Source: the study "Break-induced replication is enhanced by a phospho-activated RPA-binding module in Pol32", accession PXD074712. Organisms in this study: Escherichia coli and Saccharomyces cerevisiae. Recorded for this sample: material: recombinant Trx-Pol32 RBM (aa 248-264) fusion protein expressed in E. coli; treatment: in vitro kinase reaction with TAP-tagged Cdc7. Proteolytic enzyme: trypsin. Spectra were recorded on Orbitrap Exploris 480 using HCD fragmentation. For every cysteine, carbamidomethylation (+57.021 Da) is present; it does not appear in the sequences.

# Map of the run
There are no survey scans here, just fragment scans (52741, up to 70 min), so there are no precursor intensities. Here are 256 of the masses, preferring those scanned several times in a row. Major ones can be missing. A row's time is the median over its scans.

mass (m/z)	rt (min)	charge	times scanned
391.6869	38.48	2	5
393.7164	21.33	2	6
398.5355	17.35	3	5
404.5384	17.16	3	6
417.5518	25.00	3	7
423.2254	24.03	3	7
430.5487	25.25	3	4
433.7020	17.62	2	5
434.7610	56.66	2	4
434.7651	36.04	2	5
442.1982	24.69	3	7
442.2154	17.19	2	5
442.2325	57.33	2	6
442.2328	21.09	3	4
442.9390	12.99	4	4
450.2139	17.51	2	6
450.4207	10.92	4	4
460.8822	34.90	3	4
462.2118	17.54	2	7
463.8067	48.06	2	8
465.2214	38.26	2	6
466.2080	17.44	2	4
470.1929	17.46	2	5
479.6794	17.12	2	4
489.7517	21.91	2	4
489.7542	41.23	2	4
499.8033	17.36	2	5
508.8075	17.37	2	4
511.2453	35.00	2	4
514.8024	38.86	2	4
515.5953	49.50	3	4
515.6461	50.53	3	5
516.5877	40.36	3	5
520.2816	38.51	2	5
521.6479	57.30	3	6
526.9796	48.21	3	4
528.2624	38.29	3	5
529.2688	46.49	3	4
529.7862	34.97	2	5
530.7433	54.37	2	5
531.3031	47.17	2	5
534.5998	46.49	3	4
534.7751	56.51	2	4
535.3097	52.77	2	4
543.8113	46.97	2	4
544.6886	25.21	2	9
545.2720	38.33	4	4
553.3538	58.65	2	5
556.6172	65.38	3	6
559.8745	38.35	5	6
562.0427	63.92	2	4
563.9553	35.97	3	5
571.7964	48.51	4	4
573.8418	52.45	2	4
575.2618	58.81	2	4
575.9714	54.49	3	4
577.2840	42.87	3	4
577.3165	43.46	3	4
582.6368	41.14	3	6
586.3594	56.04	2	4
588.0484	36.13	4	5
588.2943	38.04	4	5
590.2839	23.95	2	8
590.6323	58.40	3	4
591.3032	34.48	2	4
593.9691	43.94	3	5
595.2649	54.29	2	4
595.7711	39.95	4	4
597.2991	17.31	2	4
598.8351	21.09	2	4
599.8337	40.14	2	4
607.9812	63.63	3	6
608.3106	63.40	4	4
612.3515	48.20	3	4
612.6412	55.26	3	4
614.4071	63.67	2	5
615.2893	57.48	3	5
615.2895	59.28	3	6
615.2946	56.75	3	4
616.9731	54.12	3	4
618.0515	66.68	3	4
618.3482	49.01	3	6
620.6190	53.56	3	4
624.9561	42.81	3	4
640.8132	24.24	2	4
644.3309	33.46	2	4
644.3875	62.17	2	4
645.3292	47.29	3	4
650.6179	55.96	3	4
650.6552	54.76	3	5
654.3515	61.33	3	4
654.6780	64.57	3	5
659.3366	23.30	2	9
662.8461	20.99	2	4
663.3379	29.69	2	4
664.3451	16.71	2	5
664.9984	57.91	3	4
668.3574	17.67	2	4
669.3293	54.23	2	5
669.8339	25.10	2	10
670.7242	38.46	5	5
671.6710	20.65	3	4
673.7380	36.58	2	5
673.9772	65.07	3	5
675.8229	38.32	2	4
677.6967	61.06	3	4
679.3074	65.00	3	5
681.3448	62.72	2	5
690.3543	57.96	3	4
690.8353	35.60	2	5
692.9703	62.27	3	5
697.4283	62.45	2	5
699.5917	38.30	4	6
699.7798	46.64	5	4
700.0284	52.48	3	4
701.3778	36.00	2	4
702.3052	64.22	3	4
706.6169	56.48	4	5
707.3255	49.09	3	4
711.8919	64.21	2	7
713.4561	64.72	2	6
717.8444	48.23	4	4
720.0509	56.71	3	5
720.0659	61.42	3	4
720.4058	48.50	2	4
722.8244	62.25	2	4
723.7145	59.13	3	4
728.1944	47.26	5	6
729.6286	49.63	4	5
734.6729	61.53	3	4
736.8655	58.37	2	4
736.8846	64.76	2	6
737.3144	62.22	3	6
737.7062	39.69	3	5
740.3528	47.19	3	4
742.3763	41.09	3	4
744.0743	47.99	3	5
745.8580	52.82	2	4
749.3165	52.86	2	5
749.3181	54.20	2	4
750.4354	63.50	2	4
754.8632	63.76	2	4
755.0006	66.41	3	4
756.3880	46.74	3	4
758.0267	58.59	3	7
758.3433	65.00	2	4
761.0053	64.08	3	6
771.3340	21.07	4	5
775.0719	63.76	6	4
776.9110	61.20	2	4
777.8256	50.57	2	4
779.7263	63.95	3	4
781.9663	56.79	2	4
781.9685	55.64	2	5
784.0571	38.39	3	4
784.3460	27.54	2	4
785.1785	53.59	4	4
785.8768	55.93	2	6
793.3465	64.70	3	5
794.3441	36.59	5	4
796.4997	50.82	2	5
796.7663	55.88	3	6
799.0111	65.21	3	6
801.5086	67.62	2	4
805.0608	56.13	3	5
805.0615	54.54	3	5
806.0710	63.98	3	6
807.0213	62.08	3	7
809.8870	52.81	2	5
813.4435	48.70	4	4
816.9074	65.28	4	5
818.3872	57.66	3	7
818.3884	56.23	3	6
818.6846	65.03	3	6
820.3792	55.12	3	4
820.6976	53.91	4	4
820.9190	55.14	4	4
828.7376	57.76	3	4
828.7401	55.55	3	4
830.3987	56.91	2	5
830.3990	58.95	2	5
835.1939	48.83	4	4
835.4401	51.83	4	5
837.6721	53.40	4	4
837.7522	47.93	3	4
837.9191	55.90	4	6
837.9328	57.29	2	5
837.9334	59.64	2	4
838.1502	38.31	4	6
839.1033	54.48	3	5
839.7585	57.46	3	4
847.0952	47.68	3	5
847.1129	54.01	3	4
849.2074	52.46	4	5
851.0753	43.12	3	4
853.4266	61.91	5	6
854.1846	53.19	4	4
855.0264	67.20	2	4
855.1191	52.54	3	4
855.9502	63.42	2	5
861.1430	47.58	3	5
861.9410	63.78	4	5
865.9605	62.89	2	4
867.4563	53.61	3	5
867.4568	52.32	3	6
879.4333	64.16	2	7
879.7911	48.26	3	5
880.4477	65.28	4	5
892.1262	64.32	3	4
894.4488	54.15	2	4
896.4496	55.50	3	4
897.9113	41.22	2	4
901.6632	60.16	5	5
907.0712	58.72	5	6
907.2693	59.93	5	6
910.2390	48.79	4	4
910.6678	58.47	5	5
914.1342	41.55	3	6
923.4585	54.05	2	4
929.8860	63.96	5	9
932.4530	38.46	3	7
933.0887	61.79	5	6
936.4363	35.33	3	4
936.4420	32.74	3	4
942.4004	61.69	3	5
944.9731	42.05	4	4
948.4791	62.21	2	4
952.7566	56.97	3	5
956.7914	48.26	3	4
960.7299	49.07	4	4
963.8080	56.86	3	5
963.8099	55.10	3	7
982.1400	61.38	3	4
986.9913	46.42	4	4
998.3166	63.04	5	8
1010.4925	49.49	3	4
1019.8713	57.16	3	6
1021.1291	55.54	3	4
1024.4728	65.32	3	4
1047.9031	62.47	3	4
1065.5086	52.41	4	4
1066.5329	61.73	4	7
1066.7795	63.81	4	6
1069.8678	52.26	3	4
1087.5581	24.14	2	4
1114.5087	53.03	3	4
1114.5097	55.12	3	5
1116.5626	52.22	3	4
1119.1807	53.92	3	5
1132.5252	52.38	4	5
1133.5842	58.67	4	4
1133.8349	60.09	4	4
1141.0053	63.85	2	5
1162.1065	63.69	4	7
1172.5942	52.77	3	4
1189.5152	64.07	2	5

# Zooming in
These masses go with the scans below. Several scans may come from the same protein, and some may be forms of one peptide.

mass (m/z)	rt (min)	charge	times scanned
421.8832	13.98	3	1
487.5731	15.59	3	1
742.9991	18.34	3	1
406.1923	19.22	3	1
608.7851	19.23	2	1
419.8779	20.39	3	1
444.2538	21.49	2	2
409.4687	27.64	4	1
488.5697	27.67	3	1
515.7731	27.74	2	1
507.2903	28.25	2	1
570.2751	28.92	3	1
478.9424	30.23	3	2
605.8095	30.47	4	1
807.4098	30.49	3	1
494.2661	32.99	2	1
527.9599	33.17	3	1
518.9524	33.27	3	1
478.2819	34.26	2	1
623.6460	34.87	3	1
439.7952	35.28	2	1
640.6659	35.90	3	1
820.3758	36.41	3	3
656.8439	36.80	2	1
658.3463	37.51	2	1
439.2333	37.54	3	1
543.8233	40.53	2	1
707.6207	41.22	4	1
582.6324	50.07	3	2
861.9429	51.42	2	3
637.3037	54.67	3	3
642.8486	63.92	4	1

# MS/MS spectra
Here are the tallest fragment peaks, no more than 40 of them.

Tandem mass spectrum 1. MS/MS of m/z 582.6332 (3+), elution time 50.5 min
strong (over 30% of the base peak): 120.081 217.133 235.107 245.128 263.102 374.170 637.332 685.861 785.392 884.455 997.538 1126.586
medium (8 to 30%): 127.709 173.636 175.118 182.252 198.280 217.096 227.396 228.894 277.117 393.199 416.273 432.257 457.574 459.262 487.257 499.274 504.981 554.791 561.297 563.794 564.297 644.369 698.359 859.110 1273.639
Possible sequences:
#1 FDIPFELVSHEGLSR | confident, 99%
Fragment matches: 175.12 -> y1, 432.26 -> y4, 561.30 -> y5, 698.36 -> y6, 785.39 -> y7, 393.20 -> y7^2, 884.46 -> y8, 997.54 -> y9, 499.27 -> y9^2, 1126.59 -> y10, 563.79 -> y10^2, 1273.64 -> y11, 637.33 -> y11^2, 685.86 -> y12^2, 457.57 -> y12^3, 263.10 -> b2, 245.13 -> y2-17, 554.79 -> y10-18^2, 235.11 -> a2, 277.12 -> FE internal, 374.17 -> PFE internal, 487.26 -> IPFE internal, 120.08 -> Imm-F, 564.30 -> y10^2 isotope

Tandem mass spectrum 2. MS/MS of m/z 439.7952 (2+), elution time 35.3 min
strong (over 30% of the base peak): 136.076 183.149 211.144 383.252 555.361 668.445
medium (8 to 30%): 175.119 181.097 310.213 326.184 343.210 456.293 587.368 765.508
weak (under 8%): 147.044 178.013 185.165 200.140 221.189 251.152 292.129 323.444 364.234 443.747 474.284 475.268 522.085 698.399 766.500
Possible sequences:
#1 LPIVIPAR | confident, 99%
Fragment matches: 175.12 -> y1, 343.21 -> y3, 456.29 -> y4, 555.36 -> y5, 668.45 -> y6, 383.25 -> y7^2, 211.14 -> b2, 326.18 -> y3-17, 183.15 -> a2, 310.21 -> PIV internal

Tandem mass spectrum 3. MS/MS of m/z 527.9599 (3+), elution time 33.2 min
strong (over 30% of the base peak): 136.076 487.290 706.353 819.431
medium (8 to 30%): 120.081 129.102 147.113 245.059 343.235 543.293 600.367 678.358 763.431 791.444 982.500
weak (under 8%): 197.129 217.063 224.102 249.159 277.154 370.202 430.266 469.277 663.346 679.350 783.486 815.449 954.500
Possible sequences:
#1 RLESGYLYLGSPVK | confident, 99%
Fragment matches: 147.11 -> y1, 343.24 -> y3, 430.27 -> y4, 487.29 -> y5, 600.37 -> y6, 763.43 -> y7, 543.29 -> b5, 706.35 -> b6, 819.43 -> b7, 982.50 -> b8, 129.10 -> y1-18, 469.28 -> y5-18, 678.36 -> a6, 791.44 -> a7, 954.50 -> a8, 197.13 -> PV internal, 249.16 -> YL-28 internal, 277.15 -> YL internal, 136.08 -> Imm-Y

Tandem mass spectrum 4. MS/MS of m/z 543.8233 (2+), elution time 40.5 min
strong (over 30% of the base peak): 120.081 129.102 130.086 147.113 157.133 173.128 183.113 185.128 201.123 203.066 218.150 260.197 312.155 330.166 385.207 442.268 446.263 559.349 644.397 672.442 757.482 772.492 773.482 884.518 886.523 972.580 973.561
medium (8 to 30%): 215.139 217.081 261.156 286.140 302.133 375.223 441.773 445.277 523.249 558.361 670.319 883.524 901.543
Possible sequences:
#1 LSELVGLDIK | confident, 99%
Fragment matches: 147.11 -> y1, 260.20 -> y2, 375.22 -> y3, 644.40 -> y6, 757.48 -> y7, 886.52 -> y8, 973.56 -> y9, 201.12 -> b2, 330.17 -> b3, 129.10 -> y1-18, 130.09 -> y1-17, 183.11 -> b2-18, 312.16 -> b3-18, 173.13 -> a2, 217.08 -> SE internal, 286.14 -> GLD internal, 385.21 -> VGLD internal

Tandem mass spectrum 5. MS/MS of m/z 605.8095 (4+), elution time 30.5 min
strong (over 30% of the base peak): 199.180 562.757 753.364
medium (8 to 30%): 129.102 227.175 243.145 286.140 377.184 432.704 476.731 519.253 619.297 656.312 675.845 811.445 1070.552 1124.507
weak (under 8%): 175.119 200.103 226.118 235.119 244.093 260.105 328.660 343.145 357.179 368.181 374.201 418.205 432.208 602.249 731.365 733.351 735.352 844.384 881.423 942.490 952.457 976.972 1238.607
Possible sequences:
#1 ILNKPMNMQLLGDAQPHTGGER | confident, 99%
Fragment matches: 175.12 -> y1, 418.21 -> y4, 519.25 -> y5, 656.31 -> y6, 328.66 -> y6^2, 753.36 -> y7, 377.18 -> y7^2, 881.42 -> y8, 952.46 -> y9, 476.73 -> y9^2, 1124.51 -> y11, 562.76 -> y11^2, 619.30 -> y12^2, 675.85 -> y13^2, 227.18 -> b2, 811.45 -> b7, 942.49 -> b8, 1070.55 -> b9, 735.35 -> y7-18, 368.18 -> y7-18^2, 432.21 -> y8-18^2, 432.70 -> y8-17^2, 731.37 -> y14-17^2, 199.18 -> a2, 200.10 -> AQ internal, 226.12 -> QP internal, 235.12 -> PH internal, 243.15 -> NK internal, 244.09 -> GDA internal, 260.11 -> MQ internal, 286.14 -> LGD internal, 343.15 -> PMN internal, 357.18 -> LGDA internal

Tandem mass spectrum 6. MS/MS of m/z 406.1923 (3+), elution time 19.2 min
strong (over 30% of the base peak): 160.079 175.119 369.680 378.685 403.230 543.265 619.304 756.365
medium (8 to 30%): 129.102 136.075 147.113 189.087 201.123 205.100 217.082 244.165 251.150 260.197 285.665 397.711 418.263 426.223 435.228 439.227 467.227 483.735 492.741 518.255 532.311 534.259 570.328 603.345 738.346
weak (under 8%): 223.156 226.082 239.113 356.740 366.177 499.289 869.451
Possible sequences:
#1 MTDLHTDVER | confident, 99%
Fragment matches: 175.12 -> y1, 403.23 -> y3, 518.26 -> y4, 619.30 -> y5, 756.37 -> y6, 378.69 -> y6^2, 869.45 -> y7, 435.23 -> y7^2, 492.74 -> y8^2, 543.27 -> y9^2, 738.35 -> y6-18, 369.68 -> y6-18^2, 426.22 -> y7-18^2, 483.74 -> y8-18^2, 534.26 -> y9-18^2, 205.10 -> a2, 189.09 -> TD-28 internal, 217.08 -> TD internal, 223.16 -> LH-28 internal, 239.11 -> HT internal, 251.15 -> LH internal, 366.18 -> DLH internal, 467.23 -> TDLH internal

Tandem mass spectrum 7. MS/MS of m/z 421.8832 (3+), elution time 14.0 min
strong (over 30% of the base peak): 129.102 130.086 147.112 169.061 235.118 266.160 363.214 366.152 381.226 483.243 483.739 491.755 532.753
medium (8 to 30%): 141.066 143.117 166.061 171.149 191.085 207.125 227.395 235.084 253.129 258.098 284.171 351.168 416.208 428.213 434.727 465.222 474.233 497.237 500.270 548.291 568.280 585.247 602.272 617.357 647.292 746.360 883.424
Possible sequences:
#1 [Gln->pyro-Glu]-QGLNNHVHPHK | confident, 99%
Fragment matches: 147.11 -> y1, 284.17 -> y2, 381.23 -> y3, 617.36 -> y5, 434.73 -> y7^2, 491.76 -> y8^2, 548.29 -> y9^2, 169.06 -> b2, 647.29 -> b6, 746.36 -> b7, 883.42 -> b8, 129.10 -> y1-18, 130.09 -> y1-17, 266.16 -> y2-18, 363.21 -> y3-18, 500.27 -> y4-18, 483.24 -> y8-17^2, 141.07 -> a2, 416.21 -> precursor-17^3, 207.13 -> HP-28 internal, 235.12 -> HP internal, 366.15 -> NNH internal, 465.22 -> NNHV internal

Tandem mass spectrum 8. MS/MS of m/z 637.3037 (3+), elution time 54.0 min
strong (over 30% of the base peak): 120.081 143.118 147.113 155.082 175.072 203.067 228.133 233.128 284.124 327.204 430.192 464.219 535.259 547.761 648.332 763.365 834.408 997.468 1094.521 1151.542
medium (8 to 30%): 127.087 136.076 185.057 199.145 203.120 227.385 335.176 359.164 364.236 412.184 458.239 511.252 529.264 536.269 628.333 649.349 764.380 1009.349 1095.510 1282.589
Possible sequences:
#1 DSVGAVVMGPYADLAEGMK | confident, 99%
Fragment matches: 147.11 -> y1, 335.18 -> y3, 464.22 -> y4, 535.26 -> y5, 648.33 -> y6, 763.37 -> y7, 834.41 -> y8, 997.47 -> y9, 1094.52 -> y10, 547.76 -> y10^2, 1151.54 -> y11, 1282.59 -> y12, 203.07 -> b2, 430.19 -> b5, 529.26 -> b6, 628.33 -> b7, 185.06 -> b2-18, 284.12 -> b3-18, 412.18 -> b5-18, 511.25 -> b6-18, 175.07 -> a2, 127.09 -> GP-28 internal, 155.08 -> GP internal, 199.15 -> VV internal, 228.13 -> VGA internal, 327.20 -> VGAV internal, 136.08 -> Imm-Y

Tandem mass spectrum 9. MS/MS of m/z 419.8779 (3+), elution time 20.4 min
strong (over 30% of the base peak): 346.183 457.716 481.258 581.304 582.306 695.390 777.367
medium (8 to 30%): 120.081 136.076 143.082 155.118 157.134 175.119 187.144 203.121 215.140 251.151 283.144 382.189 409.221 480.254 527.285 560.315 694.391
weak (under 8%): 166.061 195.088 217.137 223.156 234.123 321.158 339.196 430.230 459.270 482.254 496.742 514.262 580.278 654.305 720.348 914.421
Possible sequences:
#1 VMLHGCTIGNR | confident, 99%
Fragment matches: 175.12 -> y1, 346.18 -> y3, 459.27 -> y4, 560.32 -> y5, 720.35 -> y6, 777.37 -> y7, 914.42 -> y8, 457.72 -> y8^2, 514.26 -> y9^2, 481.26 -> b4, 203.12 -> a2, 382.19 -> MLH internal

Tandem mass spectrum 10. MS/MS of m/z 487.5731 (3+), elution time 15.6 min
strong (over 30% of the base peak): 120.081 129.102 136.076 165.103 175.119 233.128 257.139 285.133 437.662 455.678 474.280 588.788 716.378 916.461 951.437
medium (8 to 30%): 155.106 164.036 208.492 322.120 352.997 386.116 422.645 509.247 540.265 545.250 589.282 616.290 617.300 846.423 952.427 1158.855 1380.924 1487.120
Possible sequences:
#1 HFPYAENQGNKR | confident, 99%
Fragment matches: 175.12 -> y1, 474.28 -> y4, 716.38 -> y6, 916.46 -> y8, 540.27 -> y9^2, 588.79 -> y10^2, 285.13 -> b2, 545.25 -> b4, 616.29 -> b5, 257.14 -> a2, 120.08 -> Imm-F, 136.08 -> Imm-Y

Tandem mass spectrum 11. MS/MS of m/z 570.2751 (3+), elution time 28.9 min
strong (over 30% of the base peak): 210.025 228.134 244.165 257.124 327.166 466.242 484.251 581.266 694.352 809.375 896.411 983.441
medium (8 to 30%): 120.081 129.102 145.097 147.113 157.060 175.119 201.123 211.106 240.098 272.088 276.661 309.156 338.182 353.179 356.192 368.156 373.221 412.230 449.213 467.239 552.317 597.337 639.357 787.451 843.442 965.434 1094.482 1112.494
Possible sequences:
#1 VQQQLESSDLDQYR | confident, 99%
Fragment matches: 175.12 -> y1, 338.18 -> y2, 466.24 -> y3, 581.27 -> y4, 694.35 -> y5, 809.38 -> y6, 896.41 -> y7, 983.44 -> y8, 1112.49 -> y9, 228.13 -> b2, 356.19 -> b3, 484.25 -> b4, 597.34 -> b5, 449.21 -> y3-17, 965.43 -> y8-18, 1094.48 -> y9-18, 211.11 -> b2-17, 257.12 -> QQ internal

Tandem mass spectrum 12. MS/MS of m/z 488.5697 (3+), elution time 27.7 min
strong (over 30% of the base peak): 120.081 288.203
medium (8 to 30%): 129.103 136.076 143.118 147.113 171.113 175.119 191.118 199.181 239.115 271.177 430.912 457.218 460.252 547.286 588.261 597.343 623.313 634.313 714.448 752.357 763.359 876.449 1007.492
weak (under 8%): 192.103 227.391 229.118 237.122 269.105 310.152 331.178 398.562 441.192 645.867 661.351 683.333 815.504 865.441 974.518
Possible sequences:
#1 FATHMLESSGDLR | confident, 99%
Fragment matches: 175.12 -> y1, 288.20 -> y2, 460.25 -> y4, 547.29 -> y5, 634.31 -> y6, 763.36 -> y7, 876.45 -> y8, 1007.49 -> y9, 457.22 -> b4, 588.26 -> b5, 271.18 -> y2-17, 683.33 -> b6-18, 191.12 -> a2, 229.12 -> DL internal, 239.12 -> TH internal, 269.11 -> HM internal, 310.15 -> ATH internal, 441.19 -> ATHM internal, 120.08 -> Imm-F

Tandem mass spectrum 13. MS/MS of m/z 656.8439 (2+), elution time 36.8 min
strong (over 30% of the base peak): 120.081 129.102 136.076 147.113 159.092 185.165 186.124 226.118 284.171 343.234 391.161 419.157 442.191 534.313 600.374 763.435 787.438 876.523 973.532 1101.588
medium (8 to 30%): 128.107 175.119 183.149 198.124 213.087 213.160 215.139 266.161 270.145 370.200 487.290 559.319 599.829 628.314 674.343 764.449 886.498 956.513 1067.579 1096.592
Against scan 3, the neutral mass is about 269.18 Da lighter. Shared peaks include scan 3's y1, y3, y5, y6 and y7.
Possible sequences:
#1 ESGYLYLGSPVK | confident, 99%
Fragment matches: 147.11 -> y1, 343.23 -> y3, 487.29 -> y5, 600.37 -> y6, 763.44 -> y7, 876.52 -> y8, 1096.59 -> y10, 129.10 -> y1-18, 419.16 -> b4-18, 136.08 -> Imm-Y

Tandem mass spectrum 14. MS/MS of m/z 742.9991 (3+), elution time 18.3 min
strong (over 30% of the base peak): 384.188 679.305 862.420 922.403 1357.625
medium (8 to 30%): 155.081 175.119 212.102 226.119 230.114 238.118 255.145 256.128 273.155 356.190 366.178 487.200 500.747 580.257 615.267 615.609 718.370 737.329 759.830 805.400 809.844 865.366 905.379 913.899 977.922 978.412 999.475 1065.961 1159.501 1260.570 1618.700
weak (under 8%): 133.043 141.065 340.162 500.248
Possible sequences:
#1 PGTQPQTCPTCHGSGQVQMR | confident, 99%
Fragment matches: 175.12 -> y1, 718.37 -> y6, 805.40 -> y7, 862.42 -> y8, 999.48 -> y9, 500.25 -> y9^2, 1159.50 -> y10, 580.26 -> y10^2, 1260.57 -> y11, 1357.63 -> y12, 679.31 -> y12^2, 1618.70 -> y14, 809.84 -> y14^2, 922.40 -> y16^2, 155.08 -> b2, 256.13 -> b3, 384.19 -> b4, 865.37 -> y15-17^2, 913.90 -> y16-17^2, 977.92 -> y17-17^2, 238.12 -> b3-18, 366.18 -> b4-18, 356.19 -> a4, 737.33 -> precursor-17^3, 212.10 -> TQ-18 internal, 226.12 -> QP internal, 230.11 -> TQ internal, 487.20 -> PQTC internal, 133.04 -> Imm-C(cam)

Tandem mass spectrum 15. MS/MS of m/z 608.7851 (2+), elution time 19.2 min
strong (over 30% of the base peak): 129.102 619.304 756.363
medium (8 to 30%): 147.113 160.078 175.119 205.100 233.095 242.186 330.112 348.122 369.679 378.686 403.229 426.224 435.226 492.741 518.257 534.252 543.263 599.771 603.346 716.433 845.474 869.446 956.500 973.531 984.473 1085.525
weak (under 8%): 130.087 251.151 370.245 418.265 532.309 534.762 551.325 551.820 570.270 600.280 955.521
Same neutral mass as scan 6, at another charge and at about the same time. The peaks in common include that scan's y4, y5, y6, y6^2, y7, y7^2, y8^2 and y9^2.
Possible sequences:
#1 MTDLHTDVER | confident, 99%
Fragment matches: 175.12 -> y1, 403.23 -> y3, 518.26 -> y4, 619.30 -> y5, 756.36 -> y6, 378.69 -> y6^2, 869.45 -> y7, 435.23 -> y7^2, 984.47 -> y8, 492.74 -> y8^2, 1085.53 -> y9, 543.26 -> y9^2, 233.10 -> b2, 348.12 -> b3, 369.68 -> y6-18^2, 426.22 -> y7-18^2, 330.11 -> b3-18, 205.10 -> a2, 251.15 -> LH internal

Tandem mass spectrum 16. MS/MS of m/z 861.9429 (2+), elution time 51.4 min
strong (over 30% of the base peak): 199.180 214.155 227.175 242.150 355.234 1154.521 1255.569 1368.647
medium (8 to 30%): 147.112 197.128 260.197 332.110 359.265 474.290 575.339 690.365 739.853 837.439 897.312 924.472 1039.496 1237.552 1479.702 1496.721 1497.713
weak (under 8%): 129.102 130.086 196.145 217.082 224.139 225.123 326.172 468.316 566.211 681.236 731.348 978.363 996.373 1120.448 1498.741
Possible sequences:
#1 IIQLTDDSFDTDVLK | likely, 75%
Fragment matches: 147.11 -> y1, 260.20 -> y2, 359.27 -> y3, 474.29 -> y4, 575.34 -> y5, 690.37 -> y6, 837.44 -> y7, 924.47 -> y8, 1039.50 -> y9, 1154.52 -> y10, 1255.57 -> y11, 1368.65 -> y12, 1496.72 -> y13, 227.18 -> b2, 355.23 -> b3, 468.32 -> b4, 129.10 -> y1-18, 130.09 -> y1-17, 1237.55 -> y11-18, 739.85 -> y13-18^2, 199.18 -> a2, 214.16 -> IQ-28 internal, 217.08 -> TD internal, 242.15 -> IQ internal, 332.11 -> TDD internal, 1497.71 -> y13 isotope

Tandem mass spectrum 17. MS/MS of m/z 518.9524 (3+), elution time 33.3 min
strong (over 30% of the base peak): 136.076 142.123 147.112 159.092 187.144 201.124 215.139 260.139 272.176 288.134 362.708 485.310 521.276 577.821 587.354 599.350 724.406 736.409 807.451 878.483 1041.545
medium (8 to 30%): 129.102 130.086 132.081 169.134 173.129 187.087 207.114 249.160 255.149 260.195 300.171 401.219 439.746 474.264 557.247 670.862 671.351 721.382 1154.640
Possible sequences:
#1 ITWLYAAHNPQLK | confident, 99%
Fragment matches: 147.11 -> y1, 260.20 -> y2, 485.31 -> y4, 599.35 -> y5, 736.41 -> y6, 807.45 -> y7, 878.48 -> y8, 439.75 -> y8^2, 1041.55 -> y9, 521.28 -> y9^2, 1154.64 -> y10, 577.82 -> y10^2, 670.86 -> y11^2, 721.38 -> y12^2, 215.14 -> b2, 401.22 -> b3, 129.10 -> y1-18, 130.09 -> y1-17, 187.14 -> a2, 260.14 -> TW-28 internal, 272.18 -> WL-28 internal, 288.13 -> TW internal, 300.17 -> WL internal, 136.08 -> Imm-Y, 159.09 -> Imm-W

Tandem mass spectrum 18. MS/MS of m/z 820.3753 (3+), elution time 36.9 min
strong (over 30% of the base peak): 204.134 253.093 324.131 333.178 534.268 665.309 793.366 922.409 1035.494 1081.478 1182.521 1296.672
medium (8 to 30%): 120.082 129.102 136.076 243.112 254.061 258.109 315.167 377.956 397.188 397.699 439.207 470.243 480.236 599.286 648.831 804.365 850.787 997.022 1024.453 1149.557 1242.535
Possible sequences:
#1 DHAPLMQEINQTGGYNDEIEGK | confident, 99%
Fragment matches: 204.13 -> y2, 333.18 -> y3, 804.37 -> y7, 1024.45 -> y9, 1081.48 -> y10, 1182.52 -> y11, 253.09 -> b2, 324.13 -> b3, 534.27 -> b5, 665.31 -> b6, 793.37 -> b7, 397.19 -> b7^2, 922.41 -> b8, 1035.49 -> b9, 129.10 -> y1-18, 315.17 -> y3-18, 258.11 -> QE internal, 470.24 -> PLMQ internal, 599.29 -> PLMQE internal, 136.08 -> Imm-Y

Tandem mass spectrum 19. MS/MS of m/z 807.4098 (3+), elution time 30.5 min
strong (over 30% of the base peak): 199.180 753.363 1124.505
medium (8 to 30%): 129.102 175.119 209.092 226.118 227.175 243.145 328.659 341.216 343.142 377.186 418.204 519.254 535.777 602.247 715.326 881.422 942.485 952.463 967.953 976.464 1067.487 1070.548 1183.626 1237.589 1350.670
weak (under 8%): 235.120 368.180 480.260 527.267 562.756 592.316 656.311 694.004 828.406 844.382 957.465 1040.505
The same neutral mass as scan 5, at another charge and at about the same time. The peaks in common include that scan's y6, y6^2, y7, y7^2, y8, y9, y11 and y11^2.
Possible sequences:
#1 ILNKPMNMQLLGDAQPHTGGER | confident, 99%
Fragment matches: 175.12 -> y1, 418.20 -> y4, 519.25 -> y5, 656.31 -> y6, 328.66 -> y6^2, 753.36 -> y7, 377.19 -> y7^2, 881.42 -> y8, 952.46 -> y9, 1067.49 -> y10, 1124.51 -> y11, 562.76 -> y11^2, 1237.59 -> y12, 1350.67 -> y13, 976.46 -> y18^2, 1040.51 -> y19^2, 694.00 -> y19^3, 227.18 -> b2, 341.22 -> b3, 942.49 -> b8, 1070.55 -> b9, 535.78 -> b9^2, 1183.63 -> b10, 592.32 -> b10^2, 368.18 -> y7-18^2, 967.95 -> y18-17^2, 527.27 -> b9-17^2, 199.18 -> a2, 226.12 -> QP internal, 235.12 -> PH internal, 243.15 -> NK internal, 343.14 -> PMN internal, 715.33 -> PMNMQL internal

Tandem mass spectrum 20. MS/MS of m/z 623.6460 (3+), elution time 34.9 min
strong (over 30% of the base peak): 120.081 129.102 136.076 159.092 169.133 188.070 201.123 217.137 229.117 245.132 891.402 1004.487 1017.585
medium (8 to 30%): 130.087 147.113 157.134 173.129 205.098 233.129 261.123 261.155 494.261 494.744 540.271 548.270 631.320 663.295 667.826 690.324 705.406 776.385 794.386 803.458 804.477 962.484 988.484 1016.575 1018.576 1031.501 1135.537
Possible sequences:
#1 KPYFPEAELYHFAEK | probable, 90%
Fragment matches: 147.11 -> y1, 494.26 -> y4, 631.32 -> y5, 794.39 -> y6, 129.10 -> y1-18, 130.09 -> y1-17, 776.39 -> y6-18, 120.08 -> Imm-F, 136.08 -> Imm-Y

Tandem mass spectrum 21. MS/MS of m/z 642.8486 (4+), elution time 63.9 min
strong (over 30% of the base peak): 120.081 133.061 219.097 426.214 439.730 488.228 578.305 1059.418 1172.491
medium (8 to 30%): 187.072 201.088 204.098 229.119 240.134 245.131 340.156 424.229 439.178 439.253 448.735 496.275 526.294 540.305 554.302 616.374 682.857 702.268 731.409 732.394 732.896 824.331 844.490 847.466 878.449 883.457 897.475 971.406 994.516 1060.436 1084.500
Possible sequences:
#1 QSDGPLPVVIVVQEIFGVHEHIR | possible, 60%
Fragment matches: 554.30 -> y4, 847.47 -> y7, 424.23 -> y7^2, 994.52 -> y8, 682.86 -> y11^2, 732.39 -> y12^2, 120.08 -> Imm-F, 732.90 -> y12^2 isotope

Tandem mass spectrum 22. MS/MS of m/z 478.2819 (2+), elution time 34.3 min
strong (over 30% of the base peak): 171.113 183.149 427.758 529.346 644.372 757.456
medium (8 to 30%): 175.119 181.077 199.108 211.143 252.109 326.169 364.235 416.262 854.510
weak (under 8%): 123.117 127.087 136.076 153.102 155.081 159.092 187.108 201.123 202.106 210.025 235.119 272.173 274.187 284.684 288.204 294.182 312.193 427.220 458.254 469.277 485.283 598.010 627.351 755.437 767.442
Possible sequences:
#1 TPLDLQLR | confident, 99%
Fragment matches: 175.12 -> y1, 288.20 -> y2, 416.26 -> y3, 529.35 -> y4, 644.37 -> y5, 757.46 -> y6, 854.51 -> y7, 427.76 -> y7^2, 199.11 -> b2, 312.19 -> b3, 427.22 -> b4, 627.35 -> y5-17, 294.18 -> b3-18, 171.11 -> a2, 469.28 -> precursor-18^2, 183.15 -> PL-28 internal, 211.14 -> PL internal, 326.17 -> PLD internal

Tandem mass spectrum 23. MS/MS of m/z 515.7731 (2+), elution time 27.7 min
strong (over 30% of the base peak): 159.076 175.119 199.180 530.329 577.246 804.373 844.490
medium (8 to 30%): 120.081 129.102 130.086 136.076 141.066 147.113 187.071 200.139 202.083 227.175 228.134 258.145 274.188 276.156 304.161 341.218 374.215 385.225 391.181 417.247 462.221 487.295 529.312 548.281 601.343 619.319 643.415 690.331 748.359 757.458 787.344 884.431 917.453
Possible sequences:
#1 LLNIDADEK | confident, 99%
Fragment matches: 147.11 -> y1, 276.16 -> y2, 391.18 -> y3, 462.22 -> y4, 577.25 -> y5, 690.33 -> y6, 804.37 -> y7, 917.45 -> y8, 227.18 -> b2, 341.22 -> b3, 884.43 -> b8, 129.10 -> y1-18, 130.09 -> y1-17, 258.15 -> y2-18, 787.34 -> y7-17, 199.18 -> a2, 200.14 -> LN-28 internal, 228.13 -> LN internal
Likely interfering peptide: GESNILLER/2 at m/z 515.78, with 175.12 -> y1, 187.07 -> b2, 304.16 -> y2, 417.25 -> y3, 530.33 -> y4, 643.42 -> y5, 757.46 -> y6, 844.49 -> y7

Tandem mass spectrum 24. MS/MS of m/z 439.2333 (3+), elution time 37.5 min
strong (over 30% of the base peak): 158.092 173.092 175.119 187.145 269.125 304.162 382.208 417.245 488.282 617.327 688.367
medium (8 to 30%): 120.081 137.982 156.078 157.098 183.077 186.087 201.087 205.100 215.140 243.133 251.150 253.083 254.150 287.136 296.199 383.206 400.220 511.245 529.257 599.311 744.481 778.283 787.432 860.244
Possible sequences:
#1 NATLEVAEALER | confident, 99%
Fragment matches: 175.12 -> y1, 304.16 -> y2, 417.25 -> y3, 488.28 -> y4, 617.33 -> y5, 688.37 -> y6, 787.43 -> y7, 186.09 -> b2, 287.14 -> b3, 400.22 -> b4, 529.26 -> b5, 599.31 -> y5-18, 269.13 -> b3-18, 382.21 -> b4-18, 158.09 -> a2, 173.09 -> AT internal, 183.08 -> AE-18 internal, 187.15 -> TL-28 internal, 201.09 -> AE internal, 215.14 -> TL internal, 243.13 -> LE internal

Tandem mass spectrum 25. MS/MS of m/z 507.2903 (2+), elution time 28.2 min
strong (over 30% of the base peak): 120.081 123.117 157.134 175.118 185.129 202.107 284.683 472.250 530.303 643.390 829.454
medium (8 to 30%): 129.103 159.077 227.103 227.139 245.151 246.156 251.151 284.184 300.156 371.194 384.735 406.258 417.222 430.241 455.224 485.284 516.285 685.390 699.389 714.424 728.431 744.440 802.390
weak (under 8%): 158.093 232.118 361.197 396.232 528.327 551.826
Possible sequences:
#1 AIDAIINQR | confident, 99%
Fragment matches: 175.12 -> y1, 417.22 -> y3, 530.30 -> y4, 643.39 -> y5, 714.42 -> y6, 829.45 -> y7, 185.13 -> b2, 300.16 -> b3, 371.19 -> b4, 158.09 -> y1-17, 157.13 -> a2

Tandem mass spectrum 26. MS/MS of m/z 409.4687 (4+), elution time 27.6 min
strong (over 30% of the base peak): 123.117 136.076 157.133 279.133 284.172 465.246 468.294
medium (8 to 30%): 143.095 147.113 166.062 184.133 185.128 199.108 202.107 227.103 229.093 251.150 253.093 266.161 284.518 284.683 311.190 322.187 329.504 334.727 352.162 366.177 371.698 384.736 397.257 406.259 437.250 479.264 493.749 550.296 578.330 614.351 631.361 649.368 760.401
Possible sequences:
#1 ALIHDVPEEYAIHK | confident, 99%
Fragment matches: 147.11 -> y1, 284.17 -> y2, 397.26 -> y3, 468.29 -> y4, 631.36 -> y5, 760.40 -> y6, 493.75 -> y8^2, 329.50 -> y8^3, 185.13 -> b2, 550.30 -> b5, 649.37 -> b6, 266.16 -> y2-18, 371.70 -> y6-18^2, 157.13 -> a2, 199.11 -> PE-28 internal, 227.10 -> PE internal, 251.15 -> IH internal, 253.09 -> HD internal, 322.19 -> AIH internal, 352.16 -> HDV internal, 366.18 -> IHD internal, 465.25 -> IHDV internal, 479.26 -> LIHD internal, 136.08 -> Imm-Y

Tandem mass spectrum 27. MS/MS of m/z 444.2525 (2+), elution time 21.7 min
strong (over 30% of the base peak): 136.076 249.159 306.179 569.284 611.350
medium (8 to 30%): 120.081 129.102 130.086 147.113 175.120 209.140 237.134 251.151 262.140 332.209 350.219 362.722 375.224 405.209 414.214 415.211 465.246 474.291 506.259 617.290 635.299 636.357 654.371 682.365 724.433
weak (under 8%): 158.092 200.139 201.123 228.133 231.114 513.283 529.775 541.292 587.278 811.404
Possible sequences:
#1 YLHVLDK | confident, 99%
Fragment matches: 147.11 -> y1, 262.14 -> y2, 375.22 -> y3, 474.29 -> y4, 611.35 -> y5, 306.18 -> y5^2, 724.43 -> y6, 362.72 -> y6^2, 414.21 -> b3, 513.28 -> b4, 129.10 -> y1-18, 130.09 -> y1-17, 249.16 -> a2, 209.14 -> HV-28 internal, 237.13 -> HV internal, 251.15 -> LH internal, 350.22 -> LHV internal, 465.25 -> HVLD internal, 136.08 -> Imm-Y

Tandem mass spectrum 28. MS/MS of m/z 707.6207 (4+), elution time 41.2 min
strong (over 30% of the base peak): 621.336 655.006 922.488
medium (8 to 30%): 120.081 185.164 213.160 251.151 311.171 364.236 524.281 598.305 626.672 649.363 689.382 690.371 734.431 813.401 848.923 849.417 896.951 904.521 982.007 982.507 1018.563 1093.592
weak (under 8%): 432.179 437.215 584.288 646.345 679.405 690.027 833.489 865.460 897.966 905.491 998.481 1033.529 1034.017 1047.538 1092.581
Possible sequences:
#1 LVADHLIAANLAGHDSHGIGMIPSYVR | confident, 99%
Fragment matches: 524.28 -> y4, 621.34 -> y5, 311.17 -> y5^2, 734.43 -> y6, 865.46 -> y7, 922.49 -> y8, 1092.58 -> y10, 813.40 -> y15^2, 848.92 -> y16^2, 1033.53 -> y20^2, 213.16 -> b2, 649.36 -> b6, 833.49 -> b8, 904.52 -> b9, 1018.56 -> b10, 896.95 -> b18^2, 598.31 -> b18^3, 982.01 -> b20^2, 655.01 -> b20^3, 1047.54 -> b21^2, 690.37 -> b14-17^2, 185.16 -> a2, 251.15 -> HL internal, 364.24 -> HLI internal, 437.22 -> ADHL internal, 849.42 -> y16^2 isotope, 982.51 -> b20^2 isotope, 1093.59 -> y10 isotope

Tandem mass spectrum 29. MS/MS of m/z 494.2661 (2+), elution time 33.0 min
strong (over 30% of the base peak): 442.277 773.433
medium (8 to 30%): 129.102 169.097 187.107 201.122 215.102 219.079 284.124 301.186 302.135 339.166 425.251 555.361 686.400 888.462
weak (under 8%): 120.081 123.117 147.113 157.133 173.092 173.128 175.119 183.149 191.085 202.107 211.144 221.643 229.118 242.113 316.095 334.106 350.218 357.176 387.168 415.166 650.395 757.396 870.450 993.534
Possible sequences:
#1 VDSMIPIGR | confident, 99%
Fragment matches: 175.12 -> y1, 442.28 -> y4, 221.64 -> y4^2, 555.36 -> y5, 686.40 -> y6, 773.43 -> y7, 888.46 -> y8, 215.10 -> b2, 302.14 -> b3, 425.25 -> y4-17, 870.45 -> y8-18, 284.12 -> b3-18, 415.17 -> b4-18, 187.11 -> a2, 183.15 -> IP-28 internal, 191.09 -> SM-28 internal, 211.14 -> IP internal, 219.08 -> SM internal, 316.10 -> DSM-18 internal, 334.11 -> DSM internal

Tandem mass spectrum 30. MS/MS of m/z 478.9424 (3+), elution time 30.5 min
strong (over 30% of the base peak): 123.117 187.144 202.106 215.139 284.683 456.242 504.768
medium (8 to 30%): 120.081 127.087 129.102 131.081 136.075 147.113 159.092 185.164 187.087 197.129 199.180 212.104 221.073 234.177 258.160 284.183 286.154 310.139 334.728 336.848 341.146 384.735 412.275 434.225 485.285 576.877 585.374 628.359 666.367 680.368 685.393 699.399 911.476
Possible sequences:
#1 TLIVPPDAPMRPK | confident, 99%
Fragment matches: 147.11 -> y1, 628.36 -> y5, 699.40 -> y6, 911.48 -> y8, 456.24 -> y8^2, 504.77 -> y9^2, 215.14 -> b2, 129.10 -> y1-18, 197.13 -> b2-18, 187.14 -> a2, 310.14 -> PPD internal

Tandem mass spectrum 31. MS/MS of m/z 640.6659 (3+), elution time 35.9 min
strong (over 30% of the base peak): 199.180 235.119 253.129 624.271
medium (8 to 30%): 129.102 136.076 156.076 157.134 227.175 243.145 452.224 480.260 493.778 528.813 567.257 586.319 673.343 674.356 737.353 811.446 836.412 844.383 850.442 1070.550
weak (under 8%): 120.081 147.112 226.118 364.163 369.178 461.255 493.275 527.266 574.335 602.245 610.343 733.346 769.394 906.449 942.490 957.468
Compared with scan 19, this peptide measures about 500.23 Da lighter. The peaks in common include scan 19's b2, b8 and b9. Moved by the same mass: scan 19's y6 to 156.08 (y1 here), y7 to 253.13 (y2 here), y9 to 452.22 (y4 here), y10 to 567.26 (y5 here), y11 to 624.27 (y6 here).
Possible sequences:
#1 ILNKPMNMQLLGDAQPH | confident, 99%
Fragment matches: 156.08 -> y1, 253.13 -> y2, 452.22 -> y4, 567.26 -> y5, 624.27 -> y6, 737.35 -> y7, 369.18 -> y7^2, 850.44 -> y8, 227.18 -> b2, 811.45 -> b7, 942.49 -> b8, 1070.55 -> b9, 235.12 -> y2-18, 364.16 -> y3-17, 527.27 -> b9-17^2, 199.18 -> a2, 226.12 -> QP internal, 243.15 -> NK internal, 602.25 -> PMNMQ internal

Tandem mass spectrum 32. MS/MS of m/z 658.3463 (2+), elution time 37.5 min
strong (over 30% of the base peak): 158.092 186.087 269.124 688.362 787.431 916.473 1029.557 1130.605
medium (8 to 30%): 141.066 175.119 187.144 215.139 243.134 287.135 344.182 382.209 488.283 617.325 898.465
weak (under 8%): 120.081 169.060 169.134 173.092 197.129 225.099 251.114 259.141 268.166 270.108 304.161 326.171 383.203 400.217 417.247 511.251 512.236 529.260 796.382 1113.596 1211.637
Same neutral mass as scan 24, at another charge and at about the same time. Recurring here: scan 24's b5, y1, y2, y3, y4, y5, y6 and y7.
Possible sequences:
#1 NATLEVAEALER | confident, 99%
Fragment matches: 175.12 -> y1, 304.16 -> y2, 417.25 -> y3, 488.28 -> y4, 617.33 -> y5, 688.36 -> y6, 787.43 -> y7, 916.47 -> y8, 1029.56 -> y9, 1130.61 -> y10, 186.09 -> b2, 287.14 -> b3, 400.22 -> b4, 529.26 -> b5, 898.47 -> y8-18, 169.06 -> b2-17, 269.12 -> b3-18, 270.11 -> b3-17, 382.21 -> b4-18, 511.25 -> b5-18, 512.24 -> b5-17, 158.09 -> a2, 259.14 -> a3, 173.09 -> AT internal, 187.14 -> TL-28 internal, 197.13 -> TL-18 internal, 215.14 -> TL internal, 243.13 -> LE internal, 326.17 -> TLE-18 internal, 344.18 -> TLE internal

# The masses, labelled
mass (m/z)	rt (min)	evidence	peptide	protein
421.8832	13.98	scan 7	[Gln->pyro-Glu]-QGLNNHVHPHK	xerC
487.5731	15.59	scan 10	HFPYAENQGNKR	epmB
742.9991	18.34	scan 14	PGTQPQTCPTCHGSGQVQMR	dnaJ
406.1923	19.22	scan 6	MTDLHTDVER	xerC
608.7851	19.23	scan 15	MTDLHTDVER	xerC
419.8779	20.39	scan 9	VMLHGCTIGNR	yrdA
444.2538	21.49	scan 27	YLHVLDK	epmB
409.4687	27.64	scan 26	ALIHDVPEEYAIHK	dacC
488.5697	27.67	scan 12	FATHMLESSGDLR	xerC
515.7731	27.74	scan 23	LLNIDADEK	a variant or close relative of epmB
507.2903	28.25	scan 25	AIDAIINQR	atpA
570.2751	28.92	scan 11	VQQQLESSDLDQYR	deaD
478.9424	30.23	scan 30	TLIVPPDAPMRPK	deaD
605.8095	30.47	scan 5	ILNKPMNMQLLGDAQPHTGGER	deaD
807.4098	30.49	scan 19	ILNKPMNMQLLGDAQPHTGGER	deaD
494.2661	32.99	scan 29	VDSMIPIGR	atpA
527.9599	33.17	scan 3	RLESGYLYLGSPVK	yrdA
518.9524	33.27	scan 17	ITWLYAAHNPQLK	ysgA
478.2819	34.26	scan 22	TPLDLQLR	epmB
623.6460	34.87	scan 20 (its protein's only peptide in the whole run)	KPYFPEAELYHFAEK	dam (rests on one peptide)
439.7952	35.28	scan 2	LPIVIPAR	epmB
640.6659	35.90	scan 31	ILNKPMNMQLLGDAQPH	deaD
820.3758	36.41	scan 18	DHAPLMQEINQTGGYNDEIEGK	atpA
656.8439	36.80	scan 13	ESGYLYLGSPVK	yrdA
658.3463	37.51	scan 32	NATLEVAEALER	deaD
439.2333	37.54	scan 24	NATLEVAEALER	deaD
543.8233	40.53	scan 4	LSELVGLDIK	xerC
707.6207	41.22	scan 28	LVADHLIAANLAGHDSHGIGMIPSYVR	hcxB
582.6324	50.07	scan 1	FDIPFELVSHEGLSR	a variant or close relative of purU
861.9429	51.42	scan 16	IIQLTDDSFDTDVLK (uncertain)	-
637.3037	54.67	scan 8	DSVGAVVMGPYADLAEGMK	atpA
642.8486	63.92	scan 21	QSDGPLPVVIVVQEIFGVHEHIR (uncertain)	ysgA, if the peptide is right

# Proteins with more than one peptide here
- Scans 2, 10, 22, 23 and 27: 5 peptides of L-lysine 2,3-aminomutase (epmB, P39280) or of its close relatives.
- Scans 3, 9 and 13: 3 peptides of Protein YrdA (yrdA, P0A9W9). These scans cover residues 93-103 and 135-148 of its 184 residues.
- Scans 4, 6, 7, 12 and 15: 4 peptides of Tyrosine recombinase XerC (xerC, P0A8P6). These scans cover residues 1-10, 149-158, 231-241 and 246-258 of its 298 residues.
- Scans 5, 11, 19, 24, 30, 31 and 32: 5 peptides of ATP-dependent RNA helicase DeaD (deaD, Q8XA87). These scans cover residues 256-267, 391-404, 437-449 and 550-571 of its 629 residues.
- Scans 8, 18, 25 and 29: 4 peptides of ATP synthase subunit alpha (atpA, P0ABB2). These scans cover residues 69-87, 153-161, 179-187 and 478-499 of its 513 residues.